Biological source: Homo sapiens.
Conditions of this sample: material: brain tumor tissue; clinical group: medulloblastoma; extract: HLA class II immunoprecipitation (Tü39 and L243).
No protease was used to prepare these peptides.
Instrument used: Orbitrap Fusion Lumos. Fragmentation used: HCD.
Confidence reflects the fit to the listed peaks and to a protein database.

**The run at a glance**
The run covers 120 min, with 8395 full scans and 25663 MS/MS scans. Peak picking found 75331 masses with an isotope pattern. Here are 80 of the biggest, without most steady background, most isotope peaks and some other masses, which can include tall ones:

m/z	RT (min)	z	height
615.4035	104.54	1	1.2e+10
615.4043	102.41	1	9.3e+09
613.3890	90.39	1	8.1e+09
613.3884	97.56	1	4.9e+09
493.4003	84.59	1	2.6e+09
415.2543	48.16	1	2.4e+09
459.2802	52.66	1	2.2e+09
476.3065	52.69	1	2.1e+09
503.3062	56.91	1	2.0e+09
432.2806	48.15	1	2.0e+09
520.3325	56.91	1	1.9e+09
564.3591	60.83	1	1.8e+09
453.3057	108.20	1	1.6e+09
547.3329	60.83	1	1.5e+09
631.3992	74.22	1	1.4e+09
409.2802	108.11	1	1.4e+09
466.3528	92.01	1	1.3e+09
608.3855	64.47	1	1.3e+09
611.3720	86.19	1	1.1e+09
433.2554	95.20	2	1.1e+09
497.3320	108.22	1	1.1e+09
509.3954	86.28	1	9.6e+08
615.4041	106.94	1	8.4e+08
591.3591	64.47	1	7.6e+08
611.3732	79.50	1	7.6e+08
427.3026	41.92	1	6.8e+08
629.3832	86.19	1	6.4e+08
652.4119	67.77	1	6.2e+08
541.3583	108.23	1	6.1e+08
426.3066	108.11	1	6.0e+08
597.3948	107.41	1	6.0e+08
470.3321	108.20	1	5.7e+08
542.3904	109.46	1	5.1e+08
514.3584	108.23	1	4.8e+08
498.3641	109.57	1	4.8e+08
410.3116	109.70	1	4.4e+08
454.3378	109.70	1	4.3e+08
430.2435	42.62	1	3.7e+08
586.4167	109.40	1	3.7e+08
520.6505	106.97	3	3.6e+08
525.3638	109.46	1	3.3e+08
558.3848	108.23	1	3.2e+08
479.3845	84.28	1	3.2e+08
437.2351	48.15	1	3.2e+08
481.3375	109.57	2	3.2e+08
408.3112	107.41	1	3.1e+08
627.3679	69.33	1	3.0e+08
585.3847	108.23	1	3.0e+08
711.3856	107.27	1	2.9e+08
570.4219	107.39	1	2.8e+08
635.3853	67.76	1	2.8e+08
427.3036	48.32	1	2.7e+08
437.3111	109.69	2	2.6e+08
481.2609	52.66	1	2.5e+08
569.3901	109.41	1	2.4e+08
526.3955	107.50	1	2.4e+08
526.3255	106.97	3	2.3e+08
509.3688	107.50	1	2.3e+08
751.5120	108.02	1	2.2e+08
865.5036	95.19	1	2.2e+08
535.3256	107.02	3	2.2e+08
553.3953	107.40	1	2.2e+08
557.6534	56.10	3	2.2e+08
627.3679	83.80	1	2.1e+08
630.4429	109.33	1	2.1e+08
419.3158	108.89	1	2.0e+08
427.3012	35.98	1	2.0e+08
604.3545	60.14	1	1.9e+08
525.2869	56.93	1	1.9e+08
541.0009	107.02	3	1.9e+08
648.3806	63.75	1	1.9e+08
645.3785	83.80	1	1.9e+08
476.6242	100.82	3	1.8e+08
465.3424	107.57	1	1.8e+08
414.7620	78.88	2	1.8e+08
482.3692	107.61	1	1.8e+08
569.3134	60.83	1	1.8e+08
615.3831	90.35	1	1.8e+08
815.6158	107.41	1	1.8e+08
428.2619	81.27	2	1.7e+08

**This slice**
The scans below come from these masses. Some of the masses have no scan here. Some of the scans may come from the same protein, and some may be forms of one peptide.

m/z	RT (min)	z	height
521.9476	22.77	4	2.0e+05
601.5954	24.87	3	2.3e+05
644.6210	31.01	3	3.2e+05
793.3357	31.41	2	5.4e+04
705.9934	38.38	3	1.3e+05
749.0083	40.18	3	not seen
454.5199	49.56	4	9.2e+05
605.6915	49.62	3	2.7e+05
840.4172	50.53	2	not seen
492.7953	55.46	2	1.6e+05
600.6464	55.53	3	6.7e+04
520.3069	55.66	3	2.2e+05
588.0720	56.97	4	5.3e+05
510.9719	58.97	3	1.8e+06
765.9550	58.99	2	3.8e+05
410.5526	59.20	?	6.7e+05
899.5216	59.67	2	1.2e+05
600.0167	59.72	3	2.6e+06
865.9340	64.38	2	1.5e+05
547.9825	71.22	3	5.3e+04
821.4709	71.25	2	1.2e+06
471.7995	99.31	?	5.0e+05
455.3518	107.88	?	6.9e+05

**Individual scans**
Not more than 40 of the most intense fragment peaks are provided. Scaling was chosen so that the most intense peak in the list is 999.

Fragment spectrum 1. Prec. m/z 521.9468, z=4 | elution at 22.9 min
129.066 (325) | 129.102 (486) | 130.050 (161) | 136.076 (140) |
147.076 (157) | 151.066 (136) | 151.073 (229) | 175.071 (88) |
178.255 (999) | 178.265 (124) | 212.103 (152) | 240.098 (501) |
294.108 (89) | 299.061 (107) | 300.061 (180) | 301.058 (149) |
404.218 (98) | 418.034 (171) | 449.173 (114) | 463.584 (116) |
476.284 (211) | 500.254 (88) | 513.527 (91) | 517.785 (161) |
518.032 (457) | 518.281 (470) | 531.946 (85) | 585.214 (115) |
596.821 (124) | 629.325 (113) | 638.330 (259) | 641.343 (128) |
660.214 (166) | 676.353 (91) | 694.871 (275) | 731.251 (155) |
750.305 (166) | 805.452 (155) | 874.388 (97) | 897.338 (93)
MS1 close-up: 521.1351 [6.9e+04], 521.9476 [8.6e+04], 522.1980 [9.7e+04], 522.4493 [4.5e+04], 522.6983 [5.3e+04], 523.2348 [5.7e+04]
Peak identities: no assignments
Candidate sequences: no confident match

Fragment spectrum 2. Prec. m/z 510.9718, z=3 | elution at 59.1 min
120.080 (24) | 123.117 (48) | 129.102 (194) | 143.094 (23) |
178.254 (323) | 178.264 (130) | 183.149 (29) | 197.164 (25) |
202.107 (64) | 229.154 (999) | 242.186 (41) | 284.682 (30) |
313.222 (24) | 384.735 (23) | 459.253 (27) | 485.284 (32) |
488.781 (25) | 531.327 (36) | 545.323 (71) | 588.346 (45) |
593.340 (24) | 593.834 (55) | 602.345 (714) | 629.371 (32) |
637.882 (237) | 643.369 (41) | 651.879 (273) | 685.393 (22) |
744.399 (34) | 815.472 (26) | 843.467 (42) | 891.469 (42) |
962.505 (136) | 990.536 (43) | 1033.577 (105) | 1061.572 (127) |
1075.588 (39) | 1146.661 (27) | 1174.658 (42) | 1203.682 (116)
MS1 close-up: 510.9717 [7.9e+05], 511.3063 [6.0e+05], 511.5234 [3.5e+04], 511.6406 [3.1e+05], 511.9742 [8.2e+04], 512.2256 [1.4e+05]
Peak identities:
| m/z | ion |
|---|---|
| 229.154 | y2 |
| 242.186 | b2 |
| 313.222 | b3 |
| 488.781 | b9²⁺ |
| 545.323 | b10²⁺ |
| 1203.682 | b11 |
| 602.345 | b11²⁺ |
| 651.879 | b12²⁺ |
| 593.340 | b11-H2O²⁺ |
| 593.834 | b11-NH3²⁺ |
| 643.369 | b12-NH3²⁺ |
| 485.284 | int. RTIN |
| 120.080 | immonium F |
Candidate sequences:
- KIAFSATRTINVPL	fairly high

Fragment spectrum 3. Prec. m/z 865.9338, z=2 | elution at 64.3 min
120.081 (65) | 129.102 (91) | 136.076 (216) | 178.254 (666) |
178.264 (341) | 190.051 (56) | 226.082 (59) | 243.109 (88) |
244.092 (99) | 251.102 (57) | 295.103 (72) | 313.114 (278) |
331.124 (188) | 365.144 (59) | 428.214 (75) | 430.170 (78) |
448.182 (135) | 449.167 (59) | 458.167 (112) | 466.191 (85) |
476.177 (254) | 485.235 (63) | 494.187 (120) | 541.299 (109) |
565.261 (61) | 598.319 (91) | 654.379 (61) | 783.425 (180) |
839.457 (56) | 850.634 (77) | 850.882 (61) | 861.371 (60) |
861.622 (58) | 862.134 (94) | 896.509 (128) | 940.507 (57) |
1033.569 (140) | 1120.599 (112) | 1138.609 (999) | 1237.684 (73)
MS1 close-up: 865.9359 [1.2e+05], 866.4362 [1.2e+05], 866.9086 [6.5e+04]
Peak identities:
| m/z | ion |
|---|---|
| 243.109 | y2 |
| 485.235 | y4 |
| 598.319 | y5 |
| 839.457 | y8 |
| 940.507 | y9 |
| 1138.609 | y11 |
| 1237.684 | y12 |
| 244.092 | b2 |
| 331.124 | b3 |
| 494.187 | b4 |
| 1120.599 | y11-H2O |
| 226.082 | b2-H2O |
| 313.114 | b3-H2O |
| 476.177 | b4-H2O |
| 466.191 | a4 |
| 251.102 | int. SY |
| 365.144 | int. NSY |
| 428.214 | int. PTTGA |
| 541.299 | int. PTTGAI |
| 136.076 | immonium Y |
Candidate sequences:
- ENSYVPTTGAIIEIHS	high

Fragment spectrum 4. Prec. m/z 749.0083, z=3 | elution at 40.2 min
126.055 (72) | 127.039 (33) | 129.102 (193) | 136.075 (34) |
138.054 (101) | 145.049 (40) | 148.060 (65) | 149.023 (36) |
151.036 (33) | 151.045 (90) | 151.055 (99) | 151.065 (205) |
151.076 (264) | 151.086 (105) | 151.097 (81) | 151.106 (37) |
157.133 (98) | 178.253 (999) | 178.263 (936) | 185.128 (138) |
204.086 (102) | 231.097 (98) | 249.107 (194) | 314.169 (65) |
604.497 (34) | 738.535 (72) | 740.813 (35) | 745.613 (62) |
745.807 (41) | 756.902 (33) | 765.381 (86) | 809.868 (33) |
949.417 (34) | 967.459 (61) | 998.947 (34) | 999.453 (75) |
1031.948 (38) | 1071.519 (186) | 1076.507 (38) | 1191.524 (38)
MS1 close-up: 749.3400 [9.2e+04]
Peak identities:
| m/z | ion |
|---|---|
| 148.060 | y1 |
| 249.107 | y2 |
| 765.381 | y7 |
| 185.128 | b2 |
| 314.169 | b3 |
| 1076.507 | b9 |
| 1191.524 | b10 |
| 740.813 | b13²⁺ |
| 949.417 | b17²⁺ |
| 998.947 | b18²⁺ |
| 231.097 | y2-H2O |
| 157.133 | a2 |
| 136.075 | immonium Y |
| 999.453 | b18²⁺ iso1 |
Candidate sequences:
- LAEQAERYDDMASAM[+15.9949]KAVTE	fairly high

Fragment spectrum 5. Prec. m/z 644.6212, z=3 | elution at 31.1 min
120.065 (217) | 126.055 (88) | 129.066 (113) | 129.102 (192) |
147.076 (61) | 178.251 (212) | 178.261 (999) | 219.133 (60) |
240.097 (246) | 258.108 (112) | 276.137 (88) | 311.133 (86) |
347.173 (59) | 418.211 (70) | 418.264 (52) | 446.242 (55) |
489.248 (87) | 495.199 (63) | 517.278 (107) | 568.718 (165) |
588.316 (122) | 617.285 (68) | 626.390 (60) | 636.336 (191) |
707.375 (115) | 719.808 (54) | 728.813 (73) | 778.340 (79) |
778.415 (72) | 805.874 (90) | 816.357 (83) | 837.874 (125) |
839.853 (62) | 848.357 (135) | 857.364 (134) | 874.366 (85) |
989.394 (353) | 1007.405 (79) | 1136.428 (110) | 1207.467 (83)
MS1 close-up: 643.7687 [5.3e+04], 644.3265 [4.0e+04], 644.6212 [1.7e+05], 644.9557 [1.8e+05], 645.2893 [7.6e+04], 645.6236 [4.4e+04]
Peak identities:
| m/z | ion |
|---|---|
| 120.065 | y1 |
| 219.133 | y2 |
| 418.264 | y4 |
| 707.375 | y7 |
| 778.415 | y8 |
| 837.874 | y15²⁺ |
| 258.108 | b2 |
| 1007.405 | b8 |
| 857.364 | b15²⁺ |
| 805.874 | y15-CH4SO²⁺ |
| 240.097 | b2-H2O |
| 311.133 | b3-H2O |
| 874.366 | b7-H2O |
| 989.394 | b8-H2O |
| 495.199 | b8-H2O²⁺ |
| 1136.428 | b9-H2O |
| 568.718 | b9-H2O²⁺ |
| 1207.467 | b10-H2O |
| 848.357 | b15-H2O²⁺ |
| 418.211 | int. SAMK |
Candidate sequences:
- EQAERYDDM[+15.9949]ASAMKAVT	fairly high

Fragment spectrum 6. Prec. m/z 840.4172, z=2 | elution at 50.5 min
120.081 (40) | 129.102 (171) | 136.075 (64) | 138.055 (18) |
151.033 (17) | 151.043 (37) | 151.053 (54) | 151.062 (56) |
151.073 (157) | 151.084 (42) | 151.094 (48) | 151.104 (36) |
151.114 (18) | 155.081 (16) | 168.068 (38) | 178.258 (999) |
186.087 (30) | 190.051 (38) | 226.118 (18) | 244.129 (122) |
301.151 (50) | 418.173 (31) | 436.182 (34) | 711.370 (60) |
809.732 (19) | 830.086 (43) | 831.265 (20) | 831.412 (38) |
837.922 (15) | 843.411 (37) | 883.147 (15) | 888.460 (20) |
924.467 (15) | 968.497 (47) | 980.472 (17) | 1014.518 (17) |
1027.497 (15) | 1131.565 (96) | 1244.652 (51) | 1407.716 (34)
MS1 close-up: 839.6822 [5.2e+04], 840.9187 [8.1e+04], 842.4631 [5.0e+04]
Peak identities:
| m/z | ion |
|---|---|
| 244.129 | y2 |
| 301.151 | y3 |
| 711.370 | y7 |
| 968.497 | y9 |
| 1131.565 | y10 |
| 1244.652 | y11 |
| 1407.716 | y12 |
| 186.087 | b3 |
| 436.182 | b5 |
| 226.118 | y2-H2O |
| 418.173 | b5-H2O |
| 831.412 | precursor-H2O²⁺ |
| 136.075 | immonium Y |
Candidate sequences:
- GAGSYIYEKPLAEGPQ	high

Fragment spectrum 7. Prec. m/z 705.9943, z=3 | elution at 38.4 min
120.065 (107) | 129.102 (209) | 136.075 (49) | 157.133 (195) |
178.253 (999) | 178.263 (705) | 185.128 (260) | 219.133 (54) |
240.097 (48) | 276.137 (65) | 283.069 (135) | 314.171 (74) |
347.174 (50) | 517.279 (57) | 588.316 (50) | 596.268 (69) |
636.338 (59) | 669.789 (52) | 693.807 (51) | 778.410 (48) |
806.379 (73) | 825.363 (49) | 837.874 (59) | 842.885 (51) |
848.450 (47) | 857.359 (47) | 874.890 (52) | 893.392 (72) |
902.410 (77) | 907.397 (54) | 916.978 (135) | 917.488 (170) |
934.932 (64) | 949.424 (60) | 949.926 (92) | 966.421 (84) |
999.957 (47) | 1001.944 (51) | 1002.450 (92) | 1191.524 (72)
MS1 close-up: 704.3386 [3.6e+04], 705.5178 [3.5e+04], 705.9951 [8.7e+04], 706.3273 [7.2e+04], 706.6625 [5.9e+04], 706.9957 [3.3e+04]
Relative to scan 4, this peptide measures about 129.04 Da lighter. Recurring here: that scan's b2, b3, b10 and b17²⁺. Moved by the same mass: scan 4's y2 to 120.065 (y1 here).
Peak identities:
| m/z | ion |
|---|---|
| 120.065 | y1 |
| 219.133 | y2 |
| 778.410 | y8 |
| 837.874 | y15²⁺ |
| 966.421 | y17²⁺ |
| 1001.944 | y18²⁺ |
| 185.128 | b2 |
| 314.171 | b3 |
| 1191.524 | b10 |
| 596.268 | b10²⁺ |
| 669.789 | b11²⁺ |
| 949.424 | b17²⁺ |
| 893.392 | y16-NH3²⁺ |
| 157.133 | a2 |
| 136.075 | immonium Y |
| 949.926 | b17²⁺ iso1 |
| 1002.450 | y18²⁺ iso1 |
Candidate sequences:
- LAEQAERYDDM[+15.9949]ASAMKAVT	medium
- LAEQAERYDDMASAM[+15.9949]KAVT	very low
Too few site-determining ions to place the modification firmly.

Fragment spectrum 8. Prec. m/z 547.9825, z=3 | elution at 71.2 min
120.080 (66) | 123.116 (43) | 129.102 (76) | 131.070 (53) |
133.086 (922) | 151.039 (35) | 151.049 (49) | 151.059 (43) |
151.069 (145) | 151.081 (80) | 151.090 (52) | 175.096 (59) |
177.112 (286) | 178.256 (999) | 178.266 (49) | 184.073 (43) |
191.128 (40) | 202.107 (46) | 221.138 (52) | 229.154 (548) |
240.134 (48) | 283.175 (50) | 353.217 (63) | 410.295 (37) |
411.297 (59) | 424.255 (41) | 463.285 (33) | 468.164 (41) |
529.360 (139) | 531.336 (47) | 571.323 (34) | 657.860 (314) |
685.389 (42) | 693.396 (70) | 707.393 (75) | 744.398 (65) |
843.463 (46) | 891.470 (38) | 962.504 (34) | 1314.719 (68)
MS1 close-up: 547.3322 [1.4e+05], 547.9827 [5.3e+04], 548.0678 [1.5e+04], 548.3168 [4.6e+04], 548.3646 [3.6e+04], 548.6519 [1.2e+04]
Compared with scan 2, this peptide measures about 111.03 Da heavier. The peaks in common include scan 2's y2. Moved by the same mass, divided by the ion's charge: scan 2's b2 to 353.217 (b3 here), b3 to 424.255 (b4 here), b11 to 1314.719 (b12 here), b11²⁺ to 657.860 (b12²⁺ here), b12²⁺ to 707.393 (b13²⁺ here).
Peak identities:
| m/z | ion |
|---|---|
| 229.154 | y2 |
| 240.134 | b2 |
| 353.217 | b3 |
| 177.112 | b3²⁺ |
| 424.255 | b4 |
| 571.323 | b5 |
| 1314.719 | b12 |
| 657.860 | b12²⁺ |
| 707.393 | b13²⁺ |
| 693.396 | y13-NH3²⁺ |
| 120.080 | immonium F |
Candidate sequences:
- [-17.0265]-QKIAFSATRTINVPL	fairly high

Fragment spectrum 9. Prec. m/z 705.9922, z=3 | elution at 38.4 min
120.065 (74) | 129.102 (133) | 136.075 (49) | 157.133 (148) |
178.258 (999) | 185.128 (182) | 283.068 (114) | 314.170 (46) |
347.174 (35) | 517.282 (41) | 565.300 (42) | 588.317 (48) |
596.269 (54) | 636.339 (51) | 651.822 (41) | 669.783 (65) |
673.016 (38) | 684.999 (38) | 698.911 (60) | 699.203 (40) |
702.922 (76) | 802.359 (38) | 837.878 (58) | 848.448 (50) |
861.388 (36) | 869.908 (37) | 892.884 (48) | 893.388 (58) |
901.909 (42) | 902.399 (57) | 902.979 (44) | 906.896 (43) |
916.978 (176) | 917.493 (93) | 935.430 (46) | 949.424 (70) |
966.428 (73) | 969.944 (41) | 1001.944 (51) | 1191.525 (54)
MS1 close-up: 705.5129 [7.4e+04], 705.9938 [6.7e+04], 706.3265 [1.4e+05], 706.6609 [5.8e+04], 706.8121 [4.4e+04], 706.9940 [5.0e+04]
Against scan 4, the neutral mass is about 129.05 Da lighter. The peaks in common include scan 4's b2, b3, b10 and b17²⁺. Shifted by that mass: that scan's y7 to 636.339 (y6 here).
Peak identities:
| m/z | ion |
|---|---|
| 120.065 | y1 |
| 565.300 | y5 |
| 636.339 | y6 |
| 802.359 | y14²⁺ |
| 837.878 | y15²⁺ |
| 901.909 | y16²⁺ |
| 966.428 | y17²⁺ |
| 1001.944 | y18²⁺ |
| 185.128 | b2 |
| 314.170 | b3 |
| 1191.525 | b10 |
| 596.269 | b10²⁺ |
| 949.424 | b17²⁺ |
| 869.908 | y16-CH4SO²⁺ |
| 893.388 | y16-NH3²⁺ |
| 969.944 | y18-CH4SO²⁺ |
| 157.133 | a2 |
| 347.174 | int. AM[+15.9949]K |
| 136.075 | immonium Y |
Candidate sequences:
- LAEQAERYDDMASAM[+15.9949]KAVT	fairly high
- LAEQAERYDDM[+15.9949]ASAMKAVT	very low
Too few site-determining ions to place the modification firmly.

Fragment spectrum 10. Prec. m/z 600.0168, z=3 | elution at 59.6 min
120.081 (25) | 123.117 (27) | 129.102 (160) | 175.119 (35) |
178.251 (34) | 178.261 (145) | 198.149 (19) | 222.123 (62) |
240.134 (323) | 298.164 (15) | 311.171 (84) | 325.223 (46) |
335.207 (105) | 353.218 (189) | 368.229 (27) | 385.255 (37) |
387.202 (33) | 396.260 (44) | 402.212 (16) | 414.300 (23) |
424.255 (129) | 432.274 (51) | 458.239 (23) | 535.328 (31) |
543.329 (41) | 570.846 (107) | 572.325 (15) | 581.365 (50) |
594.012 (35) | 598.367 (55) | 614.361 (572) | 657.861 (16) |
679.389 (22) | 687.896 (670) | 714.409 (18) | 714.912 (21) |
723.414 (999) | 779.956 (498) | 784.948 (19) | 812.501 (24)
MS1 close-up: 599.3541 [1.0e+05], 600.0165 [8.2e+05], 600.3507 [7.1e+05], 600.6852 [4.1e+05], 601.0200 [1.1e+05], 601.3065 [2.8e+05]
Against scan 8, this peptide measures about 156.10 Da heavier. The peaks in common include that scan's b2, b3, b4 and b12²⁺. Moved by the same mass: scan 8's y2 to 385.255 (y3 here).
Peak identities:
| m/z | ion |
|---|---|
| 175.119 | y1 |
| 385.255 | y3 |
| 598.367 | y5 |
| 812.501 | y7 |
| 535.328 | y9²⁺ |
| 570.846 | y10²⁺ |
| 614.361 | y11²⁺ |
| 687.896 | y12²⁺ |
| 723.414 | y13²⁺ |
| 779.956 | y14²⁺ |
| 240.134 | b2 |
| 353.218 | b3 |
| 424.255 | b4 |
| 657.861 | b12²⁺ |
| 368.229 | y3-NH3 |
| 679.389 | y12-NH3²⁺ |
| 714.409 | y13-H2O²⁺ |
| 222.123 | b2-H2O |
| 335.207 | b3-H2O |
| 325.223 | a3 |
| 396.260 | a4 |
| 594.012 | precursor-H2O³⁺ |
| 311.171 | int. NVP |
| 120.081 | immonium F |
| 714.912 | y13-H2O²⁺ iso1 |
Candidate sequences:
- [-17.0265]-QKIAFSATRTINVPLR	high

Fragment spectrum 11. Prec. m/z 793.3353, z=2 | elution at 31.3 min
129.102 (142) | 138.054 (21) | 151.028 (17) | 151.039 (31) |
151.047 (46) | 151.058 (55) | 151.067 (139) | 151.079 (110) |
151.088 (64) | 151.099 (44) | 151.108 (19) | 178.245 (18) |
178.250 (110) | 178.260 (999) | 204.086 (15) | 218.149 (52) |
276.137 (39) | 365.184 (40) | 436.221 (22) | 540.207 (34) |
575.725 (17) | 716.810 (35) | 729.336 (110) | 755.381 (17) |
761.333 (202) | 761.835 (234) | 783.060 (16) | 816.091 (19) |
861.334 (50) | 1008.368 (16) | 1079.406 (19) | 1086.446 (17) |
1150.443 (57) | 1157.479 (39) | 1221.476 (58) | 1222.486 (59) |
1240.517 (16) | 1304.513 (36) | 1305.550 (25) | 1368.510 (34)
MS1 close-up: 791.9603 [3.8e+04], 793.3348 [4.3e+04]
Peak identities:
| m/z | ion |
|---|---|
| 218.149 | y2 |
| 365.184 | y3 |
| 436.221 | y4 |
| 861.334 | b7 |
| 1150.443 | b10 |
| 575.725 | b10²⁺ |
| 1221.476 | b11 |
| 1368.510 | b12 |
| 1304.513 | b12-CH4SO |
| 761.333 | precursor-CH4SO²⁺ |
| 761.835 | precursor-CH4SO²⁺ iso1 |
| 1222.486 | b11 iso1 |
Candidate sequences:
- [-17.0265]-QAERYDDMASAM[+15.9949]KA	fairly high

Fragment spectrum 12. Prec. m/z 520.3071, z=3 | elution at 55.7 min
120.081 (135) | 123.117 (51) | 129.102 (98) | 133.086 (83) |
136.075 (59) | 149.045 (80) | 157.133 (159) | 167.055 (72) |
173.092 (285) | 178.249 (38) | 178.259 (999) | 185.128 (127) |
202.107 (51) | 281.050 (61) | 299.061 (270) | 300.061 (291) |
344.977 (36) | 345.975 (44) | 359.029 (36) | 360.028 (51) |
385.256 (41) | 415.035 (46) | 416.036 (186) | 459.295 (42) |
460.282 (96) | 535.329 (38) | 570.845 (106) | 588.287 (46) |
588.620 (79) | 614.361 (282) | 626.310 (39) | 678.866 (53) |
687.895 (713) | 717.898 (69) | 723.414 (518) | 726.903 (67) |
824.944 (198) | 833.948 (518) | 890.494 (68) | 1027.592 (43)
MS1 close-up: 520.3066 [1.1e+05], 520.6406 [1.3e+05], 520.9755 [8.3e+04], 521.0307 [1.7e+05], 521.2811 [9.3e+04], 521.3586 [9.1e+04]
Against scan 10, this peptide measures about 239.13 Da lighter. Shared peaks include scan 10's y3, y9²⁺, y10²⁺, y11²⁺, y12²⁺ and y13²⁺. Moved by the same mass: scan 10's b4 to 185.128 (b2 here).
Peak identities:
| m/z | ion |
|---|---|
| 385.256 | y3 |
| 535.329 | y9²⁺ |
| 570.845 | y10²⁺ |
| 614.361 | y11²⁺ |
| 687.895 | y12²⁺ |
| 723.414 | y13²⁺ |
| 185.128 | b2 |
| 157.133 | a2 |
| 120.081 | immonium F |
Candidate sequences:
- IAFSATRTINVPLR	fairly high

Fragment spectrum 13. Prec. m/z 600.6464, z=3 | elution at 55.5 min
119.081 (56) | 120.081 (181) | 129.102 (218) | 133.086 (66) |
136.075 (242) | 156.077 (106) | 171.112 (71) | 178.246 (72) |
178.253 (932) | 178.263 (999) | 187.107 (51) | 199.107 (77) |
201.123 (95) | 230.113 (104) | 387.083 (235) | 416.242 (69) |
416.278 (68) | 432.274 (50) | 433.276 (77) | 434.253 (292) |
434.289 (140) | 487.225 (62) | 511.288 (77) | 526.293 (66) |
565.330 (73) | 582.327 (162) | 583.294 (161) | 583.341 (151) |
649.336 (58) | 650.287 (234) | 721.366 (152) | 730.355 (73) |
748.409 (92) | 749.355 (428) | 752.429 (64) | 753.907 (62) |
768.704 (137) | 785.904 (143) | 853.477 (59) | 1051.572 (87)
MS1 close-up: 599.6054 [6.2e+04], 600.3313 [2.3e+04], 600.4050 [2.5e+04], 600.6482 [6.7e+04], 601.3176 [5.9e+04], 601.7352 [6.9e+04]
Peak identities:
| m/z | ion |
|---|---|
| 156.077 | y1 |
| 511.288 | y4 |
| 752.429 | y7 |
| 853.477 | y8 |
| 1051.572 | y10 |
| 526.293 | y10²⁺ |
| 487.225 | b4 |
| 650.287 | b5 |
| 749.355 | b6 |
| 721.366 | a6 |
| 230.113 | int. TGA |
| 136.075 | immonium Y |
Candidate sequences:
- RENSYVPTTGAIIEIH	fairly high

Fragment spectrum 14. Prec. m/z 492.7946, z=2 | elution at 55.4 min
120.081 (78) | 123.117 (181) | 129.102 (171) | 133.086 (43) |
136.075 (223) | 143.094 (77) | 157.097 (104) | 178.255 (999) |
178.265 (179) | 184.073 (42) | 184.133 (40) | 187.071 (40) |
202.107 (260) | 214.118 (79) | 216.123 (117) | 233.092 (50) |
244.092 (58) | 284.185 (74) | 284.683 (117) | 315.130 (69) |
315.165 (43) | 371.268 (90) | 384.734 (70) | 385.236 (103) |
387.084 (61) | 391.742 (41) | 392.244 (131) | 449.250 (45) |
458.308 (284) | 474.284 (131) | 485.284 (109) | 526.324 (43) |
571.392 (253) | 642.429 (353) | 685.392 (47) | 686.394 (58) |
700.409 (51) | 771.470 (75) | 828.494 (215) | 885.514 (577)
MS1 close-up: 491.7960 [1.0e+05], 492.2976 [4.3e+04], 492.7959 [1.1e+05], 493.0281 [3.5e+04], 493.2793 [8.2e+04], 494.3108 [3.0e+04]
Peak identities: no assignments
Candidate sequences: unidentified

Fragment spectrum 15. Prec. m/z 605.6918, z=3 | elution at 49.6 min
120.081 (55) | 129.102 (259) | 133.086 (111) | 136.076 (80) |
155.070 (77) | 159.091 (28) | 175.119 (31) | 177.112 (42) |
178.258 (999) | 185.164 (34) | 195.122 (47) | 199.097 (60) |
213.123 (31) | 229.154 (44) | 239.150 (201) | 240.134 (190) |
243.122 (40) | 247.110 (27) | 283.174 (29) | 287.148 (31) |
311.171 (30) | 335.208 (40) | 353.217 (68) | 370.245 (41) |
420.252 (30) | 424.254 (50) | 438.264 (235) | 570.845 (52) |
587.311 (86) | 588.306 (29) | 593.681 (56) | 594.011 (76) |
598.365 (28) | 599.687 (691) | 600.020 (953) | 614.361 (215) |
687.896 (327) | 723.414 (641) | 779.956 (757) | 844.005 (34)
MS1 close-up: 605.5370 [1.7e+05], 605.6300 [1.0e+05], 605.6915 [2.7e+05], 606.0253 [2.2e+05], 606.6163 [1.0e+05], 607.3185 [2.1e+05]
Compared with scan 10, this peptide measures about 17.02 Da heavier. Shared peaks include that scan's y1, y5, y10²⁺, y11²⁺, y12²⁺, y13²⁺ and y14²⁺. Moved by the same mass: scan 10's b3 to 370.245.
Peak identities:
| m/z | ion |
|---|---|
| 175.119 | y1 |
| 598.365 | y5 |
| 570.845 | y10²⁺ |
| 614.361 | y11²⁺ |
| 687.896 | y12²⁺ |
| 723.414 | y13²⁺ |
| 779.956 | y14²⁺ |
| 844.005 | y15²⁺ |
| 370.245 | b3 |
| 239.150 | b2-H2O |
| 240.134 | b2-NH3 |
| 120.081 | b2-H2O²⁺ |
| 353.217 | b3-NH3 |
| 177.112 | b3-NH3²⁺ |
| 424.254 | b4-NH3 |
| 599.687 | precursor-H2O³⁺ |
| 600.020 | precursor-NH3³⁺ |
| 311.171 | int. NVP |
Candidate sequences:
- QKIAFSATRTINVPLR	high

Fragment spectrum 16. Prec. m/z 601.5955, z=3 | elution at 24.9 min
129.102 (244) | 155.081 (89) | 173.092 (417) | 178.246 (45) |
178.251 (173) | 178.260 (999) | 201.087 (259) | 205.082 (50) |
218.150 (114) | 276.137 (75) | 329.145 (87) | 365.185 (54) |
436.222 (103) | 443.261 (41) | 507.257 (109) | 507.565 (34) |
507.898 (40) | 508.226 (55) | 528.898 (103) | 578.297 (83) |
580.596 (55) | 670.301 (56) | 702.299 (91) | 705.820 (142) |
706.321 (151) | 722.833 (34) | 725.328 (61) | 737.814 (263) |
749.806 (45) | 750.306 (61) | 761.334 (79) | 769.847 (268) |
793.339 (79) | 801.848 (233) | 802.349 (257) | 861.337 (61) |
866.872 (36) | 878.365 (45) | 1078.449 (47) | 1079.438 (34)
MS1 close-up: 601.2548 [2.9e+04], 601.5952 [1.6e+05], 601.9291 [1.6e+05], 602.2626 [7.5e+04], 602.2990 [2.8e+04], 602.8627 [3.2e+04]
Peak identities:
| m/z | ion |
|---|---|
| 218.150 | y2 |
| 507.257 | y5 |
| 578.297 | y6 |
| 725.328 | y7 |
| 702.299 | y12²⁺ |
| 737.814 | y13²⁺ |
| 801.848 | y14²⁺ |
| 201.087 | b2 |
| 329.145 | b3 |
| 1078.449 | b9 |
| 670.301 | y12-CH4SO²⁺ |
| 705.820 | y13-CH4SO²⁺ |
| 769.847 | y14-CH4SO²⁺ |
| 793.339 | y14-NH3²⁺ |
| 173.092 | a2 |
| 706.321 | y13-CH4SO²⁺ iso1 |
| 802.349 | y14²⁺ iso1 |
Candidate sequences:
- AEQAERYDDM[+15.9949]ASAMKA	low
- AEQAERYDDMASAM[+15.9949]KA	low
Too few site-determining ions to place the modification firmly.

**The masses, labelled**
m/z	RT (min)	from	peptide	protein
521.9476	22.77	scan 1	unknown	-
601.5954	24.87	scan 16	AEQAERYDDM[+15.9949]ASAMKA (site uncertain)	YWHAH
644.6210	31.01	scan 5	EQAERYDDM[+15.9949]ASAMKAVT	YWHAH
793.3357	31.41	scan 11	[-17.0265]-QAERYDDMASAM[+15.9949]KA	YWHAH
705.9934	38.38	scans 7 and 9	LAEQAERYDDMASAM[+15.9949]KAVT (site uncertain)	YWHAH
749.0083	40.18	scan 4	LAEQAERYDDMASAM[+15.9949]KAVTE	YWHAH
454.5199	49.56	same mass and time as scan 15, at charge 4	QKIAFSATRTINVPLR	C1QB
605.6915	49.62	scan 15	QKIAFSATRTINVPLR	C1QB
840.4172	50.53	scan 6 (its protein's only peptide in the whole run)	GAGSYIYEKPLAEGPQ	CRIP2 (rests on one peptide)
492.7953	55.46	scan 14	unknown	-
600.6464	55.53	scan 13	RENSYVPTTGAIIEIH	BSCL2
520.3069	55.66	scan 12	IAFSATRTINVPLR	C1QB
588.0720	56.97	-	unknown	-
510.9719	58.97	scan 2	KIAFSATRTINVPL	C1QB
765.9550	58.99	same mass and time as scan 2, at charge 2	KIAFSATRTINVPL	C1QB
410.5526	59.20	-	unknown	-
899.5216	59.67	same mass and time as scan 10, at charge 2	[-17.0265]-QKIAFSATRTINVPLR	C1QB
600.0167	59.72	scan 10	[-17.0265]-QKIAFSATRTINVPLR	C1QB
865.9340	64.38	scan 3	ENSYVPTTGAIIEIHS	BSCL2
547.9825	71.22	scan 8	[-17.0265]-QKIAFSATRTINVPL	C1QB
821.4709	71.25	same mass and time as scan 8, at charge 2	[-17.0265]-QKIAFSATRTINVPL	C1QB
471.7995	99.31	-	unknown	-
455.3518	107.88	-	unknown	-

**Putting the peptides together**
- Scans 2, 8, 10, 12 and 15: 4 peptides of Complement C1q subcomponent subunit B (C1QB, P02746). These scans cover residues 120-135 of its 253 residues.
- Scans 3 and 13: 2 peptides of Seipin (BSCL2, Q96G97). These scans cover residues 188-204 of its 398 residues.
- Scans 4, 5, 7, 9, 11 and 16: 5 peptides of 14-3-3 protein eta (YWHAH, Q04917). These scans cover residues 13-32 of its 246 residues.